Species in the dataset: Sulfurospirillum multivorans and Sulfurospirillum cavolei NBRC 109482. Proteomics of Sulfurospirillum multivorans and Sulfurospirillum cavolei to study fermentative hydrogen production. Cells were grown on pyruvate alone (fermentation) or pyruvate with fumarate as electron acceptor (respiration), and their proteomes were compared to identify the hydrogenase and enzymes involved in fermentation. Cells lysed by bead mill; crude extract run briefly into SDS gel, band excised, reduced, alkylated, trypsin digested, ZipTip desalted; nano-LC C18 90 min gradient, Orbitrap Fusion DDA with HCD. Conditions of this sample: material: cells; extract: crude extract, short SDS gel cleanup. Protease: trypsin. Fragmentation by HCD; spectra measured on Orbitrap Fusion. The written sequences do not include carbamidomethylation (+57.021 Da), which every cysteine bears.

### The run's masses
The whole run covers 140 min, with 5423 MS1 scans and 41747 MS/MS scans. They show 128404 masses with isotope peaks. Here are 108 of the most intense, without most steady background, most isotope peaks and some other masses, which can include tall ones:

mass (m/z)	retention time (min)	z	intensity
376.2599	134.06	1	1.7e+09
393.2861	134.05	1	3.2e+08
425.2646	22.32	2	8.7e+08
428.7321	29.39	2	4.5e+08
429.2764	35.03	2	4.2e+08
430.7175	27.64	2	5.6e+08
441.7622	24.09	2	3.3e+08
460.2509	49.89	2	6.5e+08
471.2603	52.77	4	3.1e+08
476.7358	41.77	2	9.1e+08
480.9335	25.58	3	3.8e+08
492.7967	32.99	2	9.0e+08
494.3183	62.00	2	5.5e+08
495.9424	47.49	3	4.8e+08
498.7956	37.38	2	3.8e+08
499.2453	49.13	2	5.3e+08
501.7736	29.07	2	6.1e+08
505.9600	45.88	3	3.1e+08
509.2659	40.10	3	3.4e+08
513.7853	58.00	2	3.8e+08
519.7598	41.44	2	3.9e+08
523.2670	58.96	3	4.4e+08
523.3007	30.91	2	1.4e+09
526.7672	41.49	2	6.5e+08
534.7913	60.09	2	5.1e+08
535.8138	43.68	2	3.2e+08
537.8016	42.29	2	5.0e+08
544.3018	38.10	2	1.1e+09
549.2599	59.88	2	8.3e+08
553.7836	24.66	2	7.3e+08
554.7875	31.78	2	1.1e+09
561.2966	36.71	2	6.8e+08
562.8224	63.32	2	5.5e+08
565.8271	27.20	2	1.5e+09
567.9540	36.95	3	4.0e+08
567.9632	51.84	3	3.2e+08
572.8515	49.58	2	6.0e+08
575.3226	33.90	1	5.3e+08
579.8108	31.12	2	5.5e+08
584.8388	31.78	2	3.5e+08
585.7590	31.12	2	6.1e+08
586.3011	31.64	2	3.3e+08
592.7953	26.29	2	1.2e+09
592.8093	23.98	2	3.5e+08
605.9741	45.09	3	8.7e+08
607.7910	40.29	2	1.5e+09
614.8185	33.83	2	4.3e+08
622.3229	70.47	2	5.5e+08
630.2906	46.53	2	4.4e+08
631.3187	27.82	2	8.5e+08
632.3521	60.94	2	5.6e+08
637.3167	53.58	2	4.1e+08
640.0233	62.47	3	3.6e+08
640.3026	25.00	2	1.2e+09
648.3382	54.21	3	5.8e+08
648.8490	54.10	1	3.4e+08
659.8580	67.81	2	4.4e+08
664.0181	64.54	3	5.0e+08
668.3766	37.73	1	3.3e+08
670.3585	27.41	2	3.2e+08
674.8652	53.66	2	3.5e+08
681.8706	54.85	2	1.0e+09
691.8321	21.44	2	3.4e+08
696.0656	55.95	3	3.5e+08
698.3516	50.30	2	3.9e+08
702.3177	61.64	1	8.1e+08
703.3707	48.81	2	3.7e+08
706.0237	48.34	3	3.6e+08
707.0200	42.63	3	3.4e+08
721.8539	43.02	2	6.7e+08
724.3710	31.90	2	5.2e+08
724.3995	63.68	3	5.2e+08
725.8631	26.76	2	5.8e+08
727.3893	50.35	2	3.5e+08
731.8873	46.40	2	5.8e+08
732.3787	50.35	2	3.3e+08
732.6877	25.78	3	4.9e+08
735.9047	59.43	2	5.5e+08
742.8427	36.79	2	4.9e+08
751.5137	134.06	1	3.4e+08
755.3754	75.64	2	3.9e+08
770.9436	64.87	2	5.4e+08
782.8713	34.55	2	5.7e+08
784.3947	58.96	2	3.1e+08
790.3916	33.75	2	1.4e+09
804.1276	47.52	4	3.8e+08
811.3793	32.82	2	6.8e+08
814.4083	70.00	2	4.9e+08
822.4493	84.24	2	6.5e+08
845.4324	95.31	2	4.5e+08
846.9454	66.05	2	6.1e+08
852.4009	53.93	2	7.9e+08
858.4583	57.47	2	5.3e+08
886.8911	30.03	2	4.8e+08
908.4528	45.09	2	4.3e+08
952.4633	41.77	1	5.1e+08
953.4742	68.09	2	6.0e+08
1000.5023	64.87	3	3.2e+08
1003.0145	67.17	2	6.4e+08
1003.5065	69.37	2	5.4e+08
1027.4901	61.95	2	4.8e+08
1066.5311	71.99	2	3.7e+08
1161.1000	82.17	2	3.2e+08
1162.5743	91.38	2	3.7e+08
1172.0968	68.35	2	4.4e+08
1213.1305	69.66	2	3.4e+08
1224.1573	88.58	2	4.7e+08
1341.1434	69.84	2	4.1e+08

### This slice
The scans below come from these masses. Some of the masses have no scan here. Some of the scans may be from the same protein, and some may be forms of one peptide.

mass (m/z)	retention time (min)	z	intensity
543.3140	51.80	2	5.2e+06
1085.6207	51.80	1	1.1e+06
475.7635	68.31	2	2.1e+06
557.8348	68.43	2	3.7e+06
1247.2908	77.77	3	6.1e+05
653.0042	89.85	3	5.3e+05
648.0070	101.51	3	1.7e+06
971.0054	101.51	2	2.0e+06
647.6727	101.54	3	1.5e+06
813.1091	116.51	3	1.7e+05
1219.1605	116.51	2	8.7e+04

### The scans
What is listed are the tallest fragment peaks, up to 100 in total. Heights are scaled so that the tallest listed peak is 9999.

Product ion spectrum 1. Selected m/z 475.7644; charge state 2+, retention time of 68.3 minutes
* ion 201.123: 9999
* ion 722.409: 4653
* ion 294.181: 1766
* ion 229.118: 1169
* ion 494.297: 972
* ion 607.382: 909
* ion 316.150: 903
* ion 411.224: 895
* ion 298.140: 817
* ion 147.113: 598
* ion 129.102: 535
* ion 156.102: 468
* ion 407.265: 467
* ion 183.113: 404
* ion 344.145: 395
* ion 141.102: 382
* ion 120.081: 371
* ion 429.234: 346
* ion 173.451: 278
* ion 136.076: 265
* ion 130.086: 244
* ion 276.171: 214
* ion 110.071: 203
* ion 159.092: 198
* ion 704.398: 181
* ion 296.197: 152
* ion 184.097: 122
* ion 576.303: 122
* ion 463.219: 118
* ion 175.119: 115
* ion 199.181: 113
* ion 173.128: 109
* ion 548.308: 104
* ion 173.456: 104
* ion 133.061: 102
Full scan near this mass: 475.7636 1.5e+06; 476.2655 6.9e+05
Peaks accounted for: 147.113 -> y1; 294.181 -> y2; 407.265 -> y3; 494.297 -> y4; 607.382 -> y5; 722.409 -> y6; 229.118 -> b2; 344.145 -> b3; 129.102 -> y1-H2O; 130.086 -> y1-NH3; 276.171 -> y2-H2O; 704.398 -> y6-H2O; 201.123 -> a2; 316.150 -> a3; 429.234 -> internal IDLS; 120.081 -> imm. F
Possible peptides: {"DIDLSLFK": "99%"}

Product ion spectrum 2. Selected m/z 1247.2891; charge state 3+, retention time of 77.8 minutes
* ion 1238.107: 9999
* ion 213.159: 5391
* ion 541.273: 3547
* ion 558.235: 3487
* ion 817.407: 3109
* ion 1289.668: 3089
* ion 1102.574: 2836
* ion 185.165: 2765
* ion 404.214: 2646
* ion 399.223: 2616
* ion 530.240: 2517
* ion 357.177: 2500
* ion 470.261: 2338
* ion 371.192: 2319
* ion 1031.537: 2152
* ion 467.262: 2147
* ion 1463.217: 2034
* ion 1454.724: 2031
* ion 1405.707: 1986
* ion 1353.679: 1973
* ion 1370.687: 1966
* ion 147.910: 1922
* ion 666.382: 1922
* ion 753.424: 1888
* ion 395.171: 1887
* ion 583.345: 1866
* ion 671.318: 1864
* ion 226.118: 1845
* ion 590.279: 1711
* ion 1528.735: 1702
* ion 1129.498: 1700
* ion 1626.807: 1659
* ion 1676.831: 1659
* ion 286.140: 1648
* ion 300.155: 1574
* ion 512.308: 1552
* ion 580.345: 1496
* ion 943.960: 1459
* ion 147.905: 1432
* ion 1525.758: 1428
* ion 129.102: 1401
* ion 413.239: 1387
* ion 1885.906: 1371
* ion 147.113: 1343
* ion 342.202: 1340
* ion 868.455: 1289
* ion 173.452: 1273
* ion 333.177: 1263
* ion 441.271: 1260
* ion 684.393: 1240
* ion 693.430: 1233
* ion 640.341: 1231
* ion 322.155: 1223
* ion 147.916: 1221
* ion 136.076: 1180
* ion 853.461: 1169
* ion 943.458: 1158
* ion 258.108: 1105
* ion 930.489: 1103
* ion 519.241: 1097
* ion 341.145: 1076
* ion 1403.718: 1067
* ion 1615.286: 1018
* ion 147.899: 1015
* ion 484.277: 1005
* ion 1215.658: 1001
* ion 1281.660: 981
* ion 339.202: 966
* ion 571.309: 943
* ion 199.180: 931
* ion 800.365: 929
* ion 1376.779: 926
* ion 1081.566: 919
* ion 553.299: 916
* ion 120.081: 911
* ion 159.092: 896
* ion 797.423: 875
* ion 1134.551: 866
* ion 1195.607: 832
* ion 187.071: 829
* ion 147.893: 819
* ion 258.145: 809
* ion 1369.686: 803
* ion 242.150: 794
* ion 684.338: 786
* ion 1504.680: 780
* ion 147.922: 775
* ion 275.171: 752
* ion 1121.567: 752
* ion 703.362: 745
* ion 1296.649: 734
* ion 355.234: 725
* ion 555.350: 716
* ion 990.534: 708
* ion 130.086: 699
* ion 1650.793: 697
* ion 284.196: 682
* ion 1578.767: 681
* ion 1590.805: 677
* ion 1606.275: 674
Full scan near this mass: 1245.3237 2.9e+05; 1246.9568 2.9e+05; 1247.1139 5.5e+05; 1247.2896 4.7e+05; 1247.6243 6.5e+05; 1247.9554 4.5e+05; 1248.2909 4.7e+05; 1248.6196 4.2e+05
Peaks accounted for: 147.113 -> y1; 333.177 -> y3; 404.214 -> y4; 541.273 -> y5; 640.341 -> y6; 753.424 -> y7; 868.455 -> y8; 1081.566 -> y10; 1195.607 -> y11; 1296.649 -> y12; 1353.679 -> y13; 1454.724 -> y14; 1525.758 -> y15; 1626.807 -> y16; 1885.906 -> y18; 943.458 -> y18++; 1289.668 -> y24++; 1369.686 -> y25++; 1578.767 -> y29++; 213.159 -> b2; 441.271 -> b4; 512.308 -> b5; 583.345 -> b6; 684.393 -> b7; 129.102 -> y1-H2O; 130.086 -> y1-NH3; 258.145 -> y2-H2O; 666.382 -> b7-H2O; 797.423 -> b8-H2O; 185.165 -> a2; 555.350 -> a6; 258.108 -> internal DAA; 300.155 -> internal IDA; 339.202 -> internal PQL; 342.202 -> internal LID; 355.234 -> internal LQL; 371.192 -> internal IDAA; 413.239 -> internal LIDA; 467.262 -> internal PQLQ; 580.345 -> internal PQLQL; 693.430 -> internal PQLQLI; 943.960 -> y18++ isotope
Possible peptides: {"VLIDAATMDACPQLQLICVTATGTNNVDLVHAGEK selected as M+1": "99%"}

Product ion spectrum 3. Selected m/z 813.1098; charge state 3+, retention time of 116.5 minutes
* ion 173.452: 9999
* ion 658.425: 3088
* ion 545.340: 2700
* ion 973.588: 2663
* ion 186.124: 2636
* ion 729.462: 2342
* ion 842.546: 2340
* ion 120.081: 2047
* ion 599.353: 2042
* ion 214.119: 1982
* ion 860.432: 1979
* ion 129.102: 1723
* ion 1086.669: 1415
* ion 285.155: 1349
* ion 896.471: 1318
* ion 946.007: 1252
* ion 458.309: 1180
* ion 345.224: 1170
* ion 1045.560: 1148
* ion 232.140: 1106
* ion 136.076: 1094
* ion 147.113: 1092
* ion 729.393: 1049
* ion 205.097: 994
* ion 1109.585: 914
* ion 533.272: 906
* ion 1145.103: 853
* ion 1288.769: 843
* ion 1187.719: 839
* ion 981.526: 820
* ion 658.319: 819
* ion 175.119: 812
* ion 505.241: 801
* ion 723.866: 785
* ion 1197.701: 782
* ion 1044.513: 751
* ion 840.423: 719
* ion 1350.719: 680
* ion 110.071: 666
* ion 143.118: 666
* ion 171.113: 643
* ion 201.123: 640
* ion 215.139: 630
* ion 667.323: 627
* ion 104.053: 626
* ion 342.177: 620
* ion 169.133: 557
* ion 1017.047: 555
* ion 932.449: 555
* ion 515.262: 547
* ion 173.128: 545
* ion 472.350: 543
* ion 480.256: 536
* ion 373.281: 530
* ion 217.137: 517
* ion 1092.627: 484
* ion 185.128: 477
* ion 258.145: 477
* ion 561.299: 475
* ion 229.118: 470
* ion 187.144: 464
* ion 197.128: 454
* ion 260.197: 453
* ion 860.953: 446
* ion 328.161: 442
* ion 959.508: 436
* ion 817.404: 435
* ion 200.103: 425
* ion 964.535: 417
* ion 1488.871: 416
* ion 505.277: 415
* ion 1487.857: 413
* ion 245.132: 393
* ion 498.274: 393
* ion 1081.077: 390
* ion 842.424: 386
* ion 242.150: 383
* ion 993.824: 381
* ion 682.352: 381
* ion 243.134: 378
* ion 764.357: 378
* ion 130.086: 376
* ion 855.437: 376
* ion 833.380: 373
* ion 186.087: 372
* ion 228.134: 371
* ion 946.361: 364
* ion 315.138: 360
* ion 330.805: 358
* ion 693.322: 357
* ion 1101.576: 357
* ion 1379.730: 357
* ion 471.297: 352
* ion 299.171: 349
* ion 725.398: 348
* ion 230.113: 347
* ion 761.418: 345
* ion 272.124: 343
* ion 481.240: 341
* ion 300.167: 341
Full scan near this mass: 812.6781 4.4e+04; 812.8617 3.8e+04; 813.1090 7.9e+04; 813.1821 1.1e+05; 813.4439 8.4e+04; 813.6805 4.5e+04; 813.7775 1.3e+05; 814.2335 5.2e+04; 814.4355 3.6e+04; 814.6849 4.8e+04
Peaks accounted for: 175.119 -> y1; 232.140 -> y2; 345.224 -> y3; 458.309 -> y4; 545.340 -> y5; 658.425 -> y6; 729.462 -> y7; 842.546 -> y8; 973.588 -> y9; 1086.669 -> y10; 1187.719 -> y11; 1288.769 -> y12; 1487.857 -> y14; 214.119 -> b2; 285.155 -> b3; 342.177 -> b4; 505.241 -> b5; 693.322 -> b7; 764.357 -> b8; 833.380 -> b9-H2O; 932.449 -> b10-H2O; 186.124 -> a2; 228.134 -> internal VAG; 258.145 -> internal ASV; 299.171 -> internal VAQ; 104.053 -> imm. M; 136.076 -> imm. Y; 1488.871 -> y14 isotope
Possible peptides: {"NVAGYSTASVAQTTIMLALSLIGR": "99%"}

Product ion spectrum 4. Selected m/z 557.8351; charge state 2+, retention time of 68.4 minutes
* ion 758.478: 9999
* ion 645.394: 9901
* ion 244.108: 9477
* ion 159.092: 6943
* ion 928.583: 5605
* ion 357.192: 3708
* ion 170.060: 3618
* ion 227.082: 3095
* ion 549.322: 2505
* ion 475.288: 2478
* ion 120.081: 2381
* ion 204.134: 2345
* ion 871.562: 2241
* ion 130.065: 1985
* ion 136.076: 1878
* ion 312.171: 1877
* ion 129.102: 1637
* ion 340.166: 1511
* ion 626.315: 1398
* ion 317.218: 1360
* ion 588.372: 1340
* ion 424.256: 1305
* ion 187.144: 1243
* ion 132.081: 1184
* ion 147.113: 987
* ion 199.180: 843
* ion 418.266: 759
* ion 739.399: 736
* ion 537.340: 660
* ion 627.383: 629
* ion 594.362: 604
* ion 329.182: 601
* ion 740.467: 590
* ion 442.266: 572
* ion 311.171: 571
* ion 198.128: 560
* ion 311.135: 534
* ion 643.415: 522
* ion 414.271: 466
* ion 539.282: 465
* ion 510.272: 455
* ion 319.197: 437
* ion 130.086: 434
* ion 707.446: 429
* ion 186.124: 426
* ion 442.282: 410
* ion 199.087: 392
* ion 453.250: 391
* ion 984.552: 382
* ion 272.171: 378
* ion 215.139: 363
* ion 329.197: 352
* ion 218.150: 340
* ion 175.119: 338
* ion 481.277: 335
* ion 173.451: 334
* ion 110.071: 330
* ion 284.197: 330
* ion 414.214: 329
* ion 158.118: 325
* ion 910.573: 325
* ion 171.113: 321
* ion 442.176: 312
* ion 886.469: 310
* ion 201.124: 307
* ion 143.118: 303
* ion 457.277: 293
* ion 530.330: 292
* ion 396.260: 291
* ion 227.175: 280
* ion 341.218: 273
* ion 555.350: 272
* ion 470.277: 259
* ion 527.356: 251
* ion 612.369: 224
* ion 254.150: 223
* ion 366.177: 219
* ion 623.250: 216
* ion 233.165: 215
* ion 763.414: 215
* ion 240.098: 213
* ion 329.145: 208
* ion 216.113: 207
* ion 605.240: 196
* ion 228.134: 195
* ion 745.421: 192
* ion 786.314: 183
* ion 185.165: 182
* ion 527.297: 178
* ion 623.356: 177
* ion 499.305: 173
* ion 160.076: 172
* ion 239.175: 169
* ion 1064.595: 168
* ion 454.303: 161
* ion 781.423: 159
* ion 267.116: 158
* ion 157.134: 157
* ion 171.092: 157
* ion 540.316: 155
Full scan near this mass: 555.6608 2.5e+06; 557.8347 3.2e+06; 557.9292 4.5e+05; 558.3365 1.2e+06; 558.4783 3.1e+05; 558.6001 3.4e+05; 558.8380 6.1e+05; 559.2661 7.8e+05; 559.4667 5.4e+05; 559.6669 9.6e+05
Peaks accounted for: 147.113 -> y1; 204.134 -> y2; 317.218 -> y3; 418.266 -> y4; 475.288 -> y5; 588.372 -> y6; 645.394 -> y7; 758.478 -> y8; 871.562 -> y9; 928.583 -> y10; 244.108 -> b2; 357.192 -> b3; 470.277 -> b4; 527.297 -> b5; 129.102 -> y1-H2O; 130.086 -> y1-NH3; 186.124 -> y2-H2O; 457.277 -> y5-H2O; 627.383 -> y7-H2O; 740.467 -> y8-H2O; 910.573 -> y10-H2O; 216.113 -> a2; 329.197 -> a3; 442.282 -> a4; 499.305 -> a5; 549.322 -> precursor-NH3++; 143.118 -> internal GI-CO; 171.113 -> internal GI; 187.144 -> internal TI-CO; 199.180 -> internal II-CO; 215.139 -> internal TI; 227.175 -> internal II; 228.134 -> internal GLG; 284.197 -> internal GII; 329.182 -> internal GLGT; 341.218 -> internal GIIG; 159.092 -> imm. W
Possible peptides: {"WGIIGLGTIGK": "99%"}

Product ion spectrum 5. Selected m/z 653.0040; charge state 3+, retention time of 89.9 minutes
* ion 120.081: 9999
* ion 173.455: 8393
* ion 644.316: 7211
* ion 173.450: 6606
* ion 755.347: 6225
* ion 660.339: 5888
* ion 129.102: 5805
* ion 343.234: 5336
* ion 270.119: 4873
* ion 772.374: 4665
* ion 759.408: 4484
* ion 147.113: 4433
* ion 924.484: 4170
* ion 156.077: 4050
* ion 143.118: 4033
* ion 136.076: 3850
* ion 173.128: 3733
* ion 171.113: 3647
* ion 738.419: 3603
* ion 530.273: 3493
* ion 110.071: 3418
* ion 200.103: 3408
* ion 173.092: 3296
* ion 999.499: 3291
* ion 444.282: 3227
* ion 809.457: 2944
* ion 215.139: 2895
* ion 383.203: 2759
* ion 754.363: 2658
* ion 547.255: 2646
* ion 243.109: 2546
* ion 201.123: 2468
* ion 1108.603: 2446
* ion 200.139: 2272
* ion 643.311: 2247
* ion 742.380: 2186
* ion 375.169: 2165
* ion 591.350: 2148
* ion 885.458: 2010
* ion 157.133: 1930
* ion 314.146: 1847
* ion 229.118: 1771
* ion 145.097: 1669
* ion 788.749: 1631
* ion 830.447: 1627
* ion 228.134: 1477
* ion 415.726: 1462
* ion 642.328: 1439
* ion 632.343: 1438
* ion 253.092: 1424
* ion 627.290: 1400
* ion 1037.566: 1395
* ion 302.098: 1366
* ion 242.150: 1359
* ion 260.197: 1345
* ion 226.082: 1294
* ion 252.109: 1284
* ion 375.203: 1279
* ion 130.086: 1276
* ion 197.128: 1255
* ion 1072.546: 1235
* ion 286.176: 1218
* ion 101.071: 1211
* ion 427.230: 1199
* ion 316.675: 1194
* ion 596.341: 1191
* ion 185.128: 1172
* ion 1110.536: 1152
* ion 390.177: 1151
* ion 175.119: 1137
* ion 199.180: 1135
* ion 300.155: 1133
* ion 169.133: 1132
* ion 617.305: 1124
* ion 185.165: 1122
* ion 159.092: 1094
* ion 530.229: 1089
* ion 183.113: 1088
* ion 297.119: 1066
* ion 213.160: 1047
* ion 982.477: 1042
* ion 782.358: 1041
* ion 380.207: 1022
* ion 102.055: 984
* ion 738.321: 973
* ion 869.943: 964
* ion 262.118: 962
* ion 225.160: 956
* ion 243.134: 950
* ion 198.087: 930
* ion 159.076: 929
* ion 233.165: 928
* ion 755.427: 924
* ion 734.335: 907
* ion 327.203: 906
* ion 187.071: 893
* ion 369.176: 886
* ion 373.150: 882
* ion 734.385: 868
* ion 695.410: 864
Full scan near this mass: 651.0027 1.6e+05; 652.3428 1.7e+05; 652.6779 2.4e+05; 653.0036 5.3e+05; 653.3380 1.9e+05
Peaks accounted for: 156.077 -> y1; 270.119 -> y2; 383.203 -> y3; 530.273 -> y4; 644.316 -> y5; 772.374 -> y6; 885.458 -> y7; 999.499 -> y8; 173.092 -> b2; 286.176 -> b3; 547.255 -> b5; 660.339 -> b6; 759.408 -> b7; 830.447 -> b8; 1072.546 -> b10; 252.109 -> y2-H2O; 253.092 -> y2-NH3; 627.290 -> y5-NH3; 314.146 -> y5-NH3++; 755.347 -> y6-NH3; 982.477 -> y8-NH3; 1110.536 -> y9-NH3; 530.229 -> b5-NH3; 596.341 -> b6-CH4SO; 642.328 -> b6-H2O; 643.311 -> b6-NH3; 695.410 -> b7-CH4SO; 742.380 -> b7-NH3; 145.097 -> a2; 632.343 -> a6; 327.203 -> internal NLV; 375.169 -> internal LM[+15.9949]N; 375.203 -> internal NFL; 390.177 -> internal QNF; 427.230 -> internal AQNI; 101.071 -> imm. Q; 110.071 -> imm. H; 120.081 -> imm. F
Possible peptides: {"TALM[+15.9949]NLVAQNIQNFLNH": "99%"}

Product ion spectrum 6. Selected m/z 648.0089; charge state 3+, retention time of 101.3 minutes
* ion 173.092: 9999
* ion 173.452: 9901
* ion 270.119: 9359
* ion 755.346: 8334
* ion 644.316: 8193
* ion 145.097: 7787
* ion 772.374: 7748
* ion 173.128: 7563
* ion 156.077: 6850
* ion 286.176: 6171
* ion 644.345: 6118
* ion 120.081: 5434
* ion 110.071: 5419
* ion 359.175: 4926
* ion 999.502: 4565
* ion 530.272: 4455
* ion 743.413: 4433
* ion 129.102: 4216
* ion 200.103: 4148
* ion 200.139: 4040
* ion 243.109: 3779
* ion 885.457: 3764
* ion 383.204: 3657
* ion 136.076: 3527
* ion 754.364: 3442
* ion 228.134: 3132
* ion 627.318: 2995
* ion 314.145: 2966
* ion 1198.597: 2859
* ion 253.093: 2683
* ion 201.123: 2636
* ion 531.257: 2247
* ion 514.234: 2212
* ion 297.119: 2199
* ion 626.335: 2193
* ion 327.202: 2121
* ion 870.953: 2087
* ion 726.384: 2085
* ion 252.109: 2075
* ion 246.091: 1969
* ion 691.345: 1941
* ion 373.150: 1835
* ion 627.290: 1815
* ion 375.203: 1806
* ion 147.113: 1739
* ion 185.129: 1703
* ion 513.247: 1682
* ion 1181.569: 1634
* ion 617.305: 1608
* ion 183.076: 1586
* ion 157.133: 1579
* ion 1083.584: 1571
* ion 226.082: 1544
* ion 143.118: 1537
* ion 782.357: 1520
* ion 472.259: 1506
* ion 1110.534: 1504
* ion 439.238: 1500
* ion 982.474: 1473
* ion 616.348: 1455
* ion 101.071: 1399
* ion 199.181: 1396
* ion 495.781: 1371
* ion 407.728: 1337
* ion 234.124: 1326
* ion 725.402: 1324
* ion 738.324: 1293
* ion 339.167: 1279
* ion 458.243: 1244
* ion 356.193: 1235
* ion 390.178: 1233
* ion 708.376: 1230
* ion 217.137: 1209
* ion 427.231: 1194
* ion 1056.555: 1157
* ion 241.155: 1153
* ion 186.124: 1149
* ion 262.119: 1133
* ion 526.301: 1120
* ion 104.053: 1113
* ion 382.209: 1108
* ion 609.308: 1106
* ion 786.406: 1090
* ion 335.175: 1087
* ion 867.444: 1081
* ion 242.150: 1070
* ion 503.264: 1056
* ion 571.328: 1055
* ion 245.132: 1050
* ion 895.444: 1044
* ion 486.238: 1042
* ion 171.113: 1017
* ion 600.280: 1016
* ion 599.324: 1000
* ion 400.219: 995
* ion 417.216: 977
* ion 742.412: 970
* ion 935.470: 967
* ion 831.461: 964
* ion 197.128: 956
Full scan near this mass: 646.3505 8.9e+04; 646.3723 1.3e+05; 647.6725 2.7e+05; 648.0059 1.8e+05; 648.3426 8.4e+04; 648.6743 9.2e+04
Peaks accounted for: 156.077 -> y1; 270.119 -> y2; 383.204 -> y3; 530.272 -> y4; 644.316 -> y5; 772.374 -> y6; 885.457 -> y7; 999.502 -> y8; 1198.597 -> y10; 173.092 -> b2; 286.176 -> b3; 417.216 -> b4; 531.257 -> b5; 644.345 -> b6; 743.413 -> b7; 1056.555 -> b10; 252.109 -> y2-H2O; 253.093 -> y2-NH3; 627.290 -> y5-NH3; 314.145 -> y5-NH3++; 755.346 -> y6-NH3; 982.474 -> y8-NH3; 1110.534 -> y9-NH3; 1181.569 -> y10-NH3; 513.247 -> b5-H2O; 514.234 -> b5-NH3; 626.335 -> b6-H2O; 627.318 -> b6-NH3; 725.402 -> b7-H2O; 726.384 -> b7-NH3; 145.097 -> a2; 503.264 -> a5; 616.348 -> a6; 143.118 -> internal VA-CO; 157.133 -> internal AL-CO; 171.113 -> internal VA; 185.129 -> internal AL; 200.103 -> internal AQ; 200.139 -> internal NL-CO; 217.137 -> internal LM-CO; 228.134 -> internal NL; 234.124 -> internal NF-CO; 242.150 -> internal IQ; 243.109 -> internal QN; 245.132 -> internal LM; 246.091 -> internal MN; 262.119 -> internal NF; 327.202 -> internal NLV; 356.193 -> internal QNI; 359.175 -> internal LMN; 375.203 -> internal NFL; 390.178 -> internal QNF; 427.231 -> internal AQNI; 458.243 -> internal MNLV; 472.259 -> internal LMNL; 101.071 -> imm. Q; 104.053 -> imm. M; 110.071 -> imm. H; 120.081 -> imm. F
Possible peptides: {"TALMNLVAQNIQNFLNH selected as M+1": "99%"}

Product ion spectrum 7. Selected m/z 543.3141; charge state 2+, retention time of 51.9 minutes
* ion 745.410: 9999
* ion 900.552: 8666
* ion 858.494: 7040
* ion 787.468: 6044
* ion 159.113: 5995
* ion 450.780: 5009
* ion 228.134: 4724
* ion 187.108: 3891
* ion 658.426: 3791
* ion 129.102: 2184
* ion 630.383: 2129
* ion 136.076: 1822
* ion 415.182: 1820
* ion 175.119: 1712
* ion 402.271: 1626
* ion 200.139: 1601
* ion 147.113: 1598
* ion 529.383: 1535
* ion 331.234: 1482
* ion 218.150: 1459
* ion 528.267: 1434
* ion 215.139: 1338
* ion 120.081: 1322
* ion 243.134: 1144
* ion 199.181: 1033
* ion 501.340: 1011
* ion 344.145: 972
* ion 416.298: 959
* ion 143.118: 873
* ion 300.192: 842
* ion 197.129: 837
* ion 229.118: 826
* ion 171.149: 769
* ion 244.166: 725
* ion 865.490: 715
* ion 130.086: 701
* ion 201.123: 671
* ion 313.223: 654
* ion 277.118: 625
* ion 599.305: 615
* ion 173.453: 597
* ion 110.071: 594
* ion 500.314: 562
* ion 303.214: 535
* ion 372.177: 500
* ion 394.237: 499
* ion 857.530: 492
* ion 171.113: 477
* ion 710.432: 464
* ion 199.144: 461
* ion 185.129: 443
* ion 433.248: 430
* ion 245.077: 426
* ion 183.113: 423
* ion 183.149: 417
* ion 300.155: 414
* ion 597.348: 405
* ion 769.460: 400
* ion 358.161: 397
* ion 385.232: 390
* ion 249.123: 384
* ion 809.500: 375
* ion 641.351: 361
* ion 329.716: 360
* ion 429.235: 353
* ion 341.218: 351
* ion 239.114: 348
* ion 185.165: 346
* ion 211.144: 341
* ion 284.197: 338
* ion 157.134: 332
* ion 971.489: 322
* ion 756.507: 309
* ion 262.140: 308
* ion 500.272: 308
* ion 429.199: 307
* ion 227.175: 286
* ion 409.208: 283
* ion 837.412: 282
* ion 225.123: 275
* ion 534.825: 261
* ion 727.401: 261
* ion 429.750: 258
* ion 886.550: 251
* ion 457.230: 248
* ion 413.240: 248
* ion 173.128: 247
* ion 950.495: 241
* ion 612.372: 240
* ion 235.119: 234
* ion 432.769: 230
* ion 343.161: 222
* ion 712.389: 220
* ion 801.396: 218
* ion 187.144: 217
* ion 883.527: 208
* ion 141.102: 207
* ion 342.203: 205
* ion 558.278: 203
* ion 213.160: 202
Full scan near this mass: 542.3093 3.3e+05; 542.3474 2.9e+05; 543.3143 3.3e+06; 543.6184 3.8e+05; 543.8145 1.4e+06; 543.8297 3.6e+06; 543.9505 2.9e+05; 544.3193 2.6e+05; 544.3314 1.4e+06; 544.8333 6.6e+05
Peaks accounted for: 147.113 -> y1; 218.150 -> y2; 331.234 -> y3; 402.271 -> y4; 501.340 -> y5; 630.383 -> y6; 745.410 -> y7; 858.494 -> y8; 429.750 -> y8++; 228.134 -> b3; 341.218 -> b4; 129.102 -> y1-H2O; 130.086 -> y1-NH3; 201.123 -> y2-NH3; 313.223 -> y3-H2O; 612.372 -> y6-H2O; 727.401 -> y7-H2O; 200.139 -> a3; 284.197 -> internal GII; 300.155 -> internal EVA; 342.203 -> internal IID; 344.145 -> internal DEV; 358.161 -> internal IDE; 413.240 -> internal EVAL; 415.182 -> internal DEVA; 457.230 -> internal IDEV
Possible peptides: {"GGIIDEVALAK": "99%"}
Apparently also in the isolation window: SVLEEILKR/2 at m/z 543.83, with 175.119 -> y1; 187.108 -> b2; 300.192 -> b3; 303.214 -> y2; 416.298 -> y3; 429.235 -> b4; 529.383 -> y4; 558.278 -> b5; 658.426 -> y5; 787.468 -> y6; 900.552 -> y7

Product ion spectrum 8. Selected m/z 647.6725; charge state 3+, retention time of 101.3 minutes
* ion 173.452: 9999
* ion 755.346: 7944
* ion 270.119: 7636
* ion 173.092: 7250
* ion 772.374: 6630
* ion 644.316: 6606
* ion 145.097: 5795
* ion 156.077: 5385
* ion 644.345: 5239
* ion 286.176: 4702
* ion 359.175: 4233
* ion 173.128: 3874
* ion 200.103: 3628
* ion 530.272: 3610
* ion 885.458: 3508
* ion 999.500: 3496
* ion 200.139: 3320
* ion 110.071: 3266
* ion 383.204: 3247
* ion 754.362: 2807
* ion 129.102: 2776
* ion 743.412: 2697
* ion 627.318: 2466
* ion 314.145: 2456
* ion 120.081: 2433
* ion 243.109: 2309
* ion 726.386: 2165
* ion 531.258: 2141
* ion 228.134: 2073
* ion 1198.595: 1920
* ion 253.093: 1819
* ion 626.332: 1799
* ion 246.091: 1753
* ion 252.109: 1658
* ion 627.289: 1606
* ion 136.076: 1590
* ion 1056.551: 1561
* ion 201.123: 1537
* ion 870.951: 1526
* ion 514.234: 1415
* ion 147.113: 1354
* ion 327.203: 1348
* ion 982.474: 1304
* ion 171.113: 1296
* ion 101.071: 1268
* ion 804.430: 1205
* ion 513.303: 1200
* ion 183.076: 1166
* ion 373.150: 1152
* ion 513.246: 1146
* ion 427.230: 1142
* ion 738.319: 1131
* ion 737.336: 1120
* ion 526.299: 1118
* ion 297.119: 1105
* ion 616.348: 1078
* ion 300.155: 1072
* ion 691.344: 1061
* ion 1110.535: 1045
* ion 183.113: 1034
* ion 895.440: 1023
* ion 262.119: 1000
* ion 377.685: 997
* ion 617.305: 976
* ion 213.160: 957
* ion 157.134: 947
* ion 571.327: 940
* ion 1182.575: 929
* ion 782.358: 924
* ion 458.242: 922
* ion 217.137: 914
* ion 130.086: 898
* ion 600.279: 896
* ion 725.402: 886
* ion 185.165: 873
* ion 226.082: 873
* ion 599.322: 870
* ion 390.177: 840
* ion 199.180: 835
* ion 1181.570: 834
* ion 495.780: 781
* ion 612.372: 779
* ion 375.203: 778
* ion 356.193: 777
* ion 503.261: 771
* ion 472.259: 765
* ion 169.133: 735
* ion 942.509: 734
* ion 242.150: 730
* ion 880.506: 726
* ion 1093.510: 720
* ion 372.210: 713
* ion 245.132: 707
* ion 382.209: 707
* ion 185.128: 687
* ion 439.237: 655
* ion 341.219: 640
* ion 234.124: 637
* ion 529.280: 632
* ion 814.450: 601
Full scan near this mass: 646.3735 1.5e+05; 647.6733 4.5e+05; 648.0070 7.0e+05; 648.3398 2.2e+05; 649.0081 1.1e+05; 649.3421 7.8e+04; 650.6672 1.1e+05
Compared with scan 5, this peptide measures about 15.99 Da lighter. The peaks in common include that scan's y1, y2, y3, y4, y5, y6, y7 and y8. Shifted by that mass: scan 5's b5 to 531.258, b6 to 644.345, b7 to 743.412, b8 to 814.450, b10 to 1056.551.
Peaks accounted for: 156.077 -> y1; 270.119 -> y2; 383.204 -> y3; 530.272 -> y4; 644.316 -> y5; 772.374 -> y6; 885.458 -> y7; 999.500 -> y8; 1198.595 -> y10; 173.092 -> b2; 286.176 -> b3; 531.258 -> b5; 644.345 -> b6; 743.412 -> b7; 814.450 -> b8; 942.509 -> b9; 1056.551 -> b10; 252.109 -> y2-H2O; 253.093 -> y2-NH3; 627.289 -> y5-NH3; 314.145 -> y5-NH3++; 755.346 -> y6-NH3; 982.474 -> y8-NH3; 1110.535 -> y9-NH3; 1181.570 -> y10-NH3; 513.246 -> b5-H2O; 514.234 -> b5-NH3; 626.332 -> b6-H2O; 627.318 -> b6-NH3; 725.402 -> b7-H2O; 726.386 -> b7-NH3; 145.097 -> a2; 503.261 -> a5; 616.348 -> a6; 157.134 -> internal AL-CO; 171.113 -> internal VA; 185.128 -> internal AL; 185.165 -> internal LV-CO; 200.103 -> internal AQ; 200.139 -> internal NL-CO; 213.160 -> internal LV; 217.137 -> internal LM-CO; 228.134 -> internal NL; 234.124 -> internal NF-CO; 242.150 -> internal IQ; 243.109 -> internal QN; 245.132 -> internal LM; 246.091 -> internal MN; 262.119 -> internal NF; 327.203 -> internal NLV; 356.193 -> internal QNI; 359.175 -> internal LMN; 375.203 -> internal NFL; 390.177 -> internal QNF; 427.230 -> internal AQNI; 458.242 -> internal MNLV; 472.259 -> internal LMNL; 101.071 -> imm. Q; 110.071 -> imm. H; 120.081 -> imm. F; 1182.575 -> y10-NH3 isotope
Possible peptides: {"TALMNLVAQNIQNFLNH": "99%"}

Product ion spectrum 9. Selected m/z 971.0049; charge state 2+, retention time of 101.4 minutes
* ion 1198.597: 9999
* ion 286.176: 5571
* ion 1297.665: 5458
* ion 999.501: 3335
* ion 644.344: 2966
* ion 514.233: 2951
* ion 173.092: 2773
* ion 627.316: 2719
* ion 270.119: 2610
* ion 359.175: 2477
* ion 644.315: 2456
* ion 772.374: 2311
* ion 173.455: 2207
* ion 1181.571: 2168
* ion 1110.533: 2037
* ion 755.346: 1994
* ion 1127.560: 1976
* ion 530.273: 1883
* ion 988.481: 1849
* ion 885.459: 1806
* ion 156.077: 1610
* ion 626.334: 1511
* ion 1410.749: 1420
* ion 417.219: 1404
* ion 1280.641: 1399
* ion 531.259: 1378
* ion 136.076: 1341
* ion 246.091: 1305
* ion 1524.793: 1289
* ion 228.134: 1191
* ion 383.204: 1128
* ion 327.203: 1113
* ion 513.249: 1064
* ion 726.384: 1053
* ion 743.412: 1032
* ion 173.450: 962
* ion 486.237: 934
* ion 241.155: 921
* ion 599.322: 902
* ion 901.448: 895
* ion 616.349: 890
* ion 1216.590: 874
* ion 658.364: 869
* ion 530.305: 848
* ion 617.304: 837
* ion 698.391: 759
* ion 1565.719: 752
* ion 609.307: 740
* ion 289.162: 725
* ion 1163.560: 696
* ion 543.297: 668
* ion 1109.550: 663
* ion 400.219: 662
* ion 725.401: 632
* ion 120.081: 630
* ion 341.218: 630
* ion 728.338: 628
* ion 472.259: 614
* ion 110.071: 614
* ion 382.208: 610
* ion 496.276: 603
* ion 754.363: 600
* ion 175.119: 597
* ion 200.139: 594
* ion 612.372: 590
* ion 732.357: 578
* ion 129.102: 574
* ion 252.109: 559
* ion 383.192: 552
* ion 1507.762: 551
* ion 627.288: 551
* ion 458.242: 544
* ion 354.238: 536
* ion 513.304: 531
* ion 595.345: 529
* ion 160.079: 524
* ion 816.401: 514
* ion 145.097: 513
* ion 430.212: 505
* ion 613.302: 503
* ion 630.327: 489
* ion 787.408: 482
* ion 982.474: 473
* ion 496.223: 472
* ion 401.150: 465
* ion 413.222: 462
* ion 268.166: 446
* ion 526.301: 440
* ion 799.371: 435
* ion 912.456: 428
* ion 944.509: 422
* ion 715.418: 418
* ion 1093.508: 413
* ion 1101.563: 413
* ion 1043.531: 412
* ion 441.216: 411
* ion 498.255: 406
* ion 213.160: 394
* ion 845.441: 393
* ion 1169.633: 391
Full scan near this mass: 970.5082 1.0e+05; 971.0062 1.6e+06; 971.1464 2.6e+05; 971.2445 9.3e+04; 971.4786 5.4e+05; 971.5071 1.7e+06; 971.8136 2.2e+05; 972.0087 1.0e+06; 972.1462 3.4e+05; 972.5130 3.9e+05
The same neutral mass as scan 8, at another charge and at about the same time. Shared peaks include scan 8's y2, y3, y4, y5, y6, y7, y8 and y10.
Peaks accounted for: 156.077 -> y1; 270.119 -> y2; 383.204 -> y3; 530.273 -> y4; 644.315 -> y5; 772.374 -> y6; 885.459 -> y7; 999.501 -> y8; 1127.560 -> y9; 1198.597 -> y10; 1297.665 -> y11; 1410.749 -> y12; 1524.793 -> y13; 173.092 -> b2; 286.176 -> b3; 417.219 -> b4; 531.259 -> b5; 644.344 -> b6; 743.412 -> b7; 1169.633 -> b11; 252.109 -> y2-H2O; 627.288 -> y5-NH3; 755.346 -> y6-NH3; 982.474 -> y8-NH3; 1110.533 -> y9-NH3; 1181.571 -> y10-NH3; 1507.762 -> y13-NH3; 268.166 -> b3-H2O; 513.249 -> b5-H2O; 514.233 -> b5-NH3; 626.334 -> b6-H2O; 627.316 -> b6-NH3; 725.401 -> b7-H2O; 726.384 -> b7-NH3; 145.097 -> a2; 616.349 -> a6; 715.418 -> a7; 200.139 -> internal NL-CO; 213.160 -> internal LV; 228.134 -> internal NL; 246.091 -> internal MN; 327.203 -> internal NLV; 359.175 -> internal LMN; 430.212 -> internal ALMN; 458.242 -> internal MNLV; 472.259 -> internal LMNL; 110.071 -> imm. H; 120.081 -> imm. F
Possible peptides: {"TALMNLVAQNIQNFLNH": "99%"}

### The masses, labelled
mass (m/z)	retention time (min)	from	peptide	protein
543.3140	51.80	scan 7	GGIIDEVALAK	D-2-hydroxyacid dehydrogenase (A0AA86AIJ4)
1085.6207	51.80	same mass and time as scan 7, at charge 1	GGIIDEVALAK	D-2-hydroxyacid dehydrogenase (A0AA86AIJ4)
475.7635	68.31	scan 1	DIDLSLFK	D-2-hydroxyacid dehydrogenase (A0AA86AIJ4)
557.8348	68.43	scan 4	WGIIGLGTIGK	D-2-hydroxyacid dehydrogenase (A0AA86AIJ4)
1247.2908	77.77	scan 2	VLIDAATMDACPQLQLICVTATGTNNVDLVHAGEK selected as M+1	D-2-hydroxyacid dehydrogenase (A0AA86AIJ4)
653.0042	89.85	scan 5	TALM[+15.9949]NLVAQNIQNFLNH	D-2-hydroxyacid dehydrogenase (A0AA86AIJ4)
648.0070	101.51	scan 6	TALMNLVAQNIQNFLNH selected as M+1	D-2-hydroxyacid dehydrogenase (A0AA86AIJ4)
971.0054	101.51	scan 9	TALMNLVAQNIQNFLNH	D-2-hydroxyacid dehydrogenase (A0AA86AIJ4)
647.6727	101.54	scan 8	TALMNLVAQNIQNFLNH	D-2-hydroxyacid dehydrogenase (A0AA86AIJ4)
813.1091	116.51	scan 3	NVAGYSTASVAQTTIMLALSLIGR	D-2-hydroxyacid dehydrogenase (A0AA86AIJ4)
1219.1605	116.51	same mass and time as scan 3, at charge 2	NVAGYSTASVAQTTIMLALSLIGR	D-2-hydroxyacid dehydrogenase (A0AA86AIJ4)

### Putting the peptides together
- Scans 1, 2, 3, 4, 5, 6, 7, 8 and 9: 6 peptides of D-2-hydroxyacid dehydrogenase (SMUL_0059, A0AA86AIJ4). These scans cover residues 14-21, 52-86, 92-115, 149-159, 235-245 and 294-310 of its 310 residues.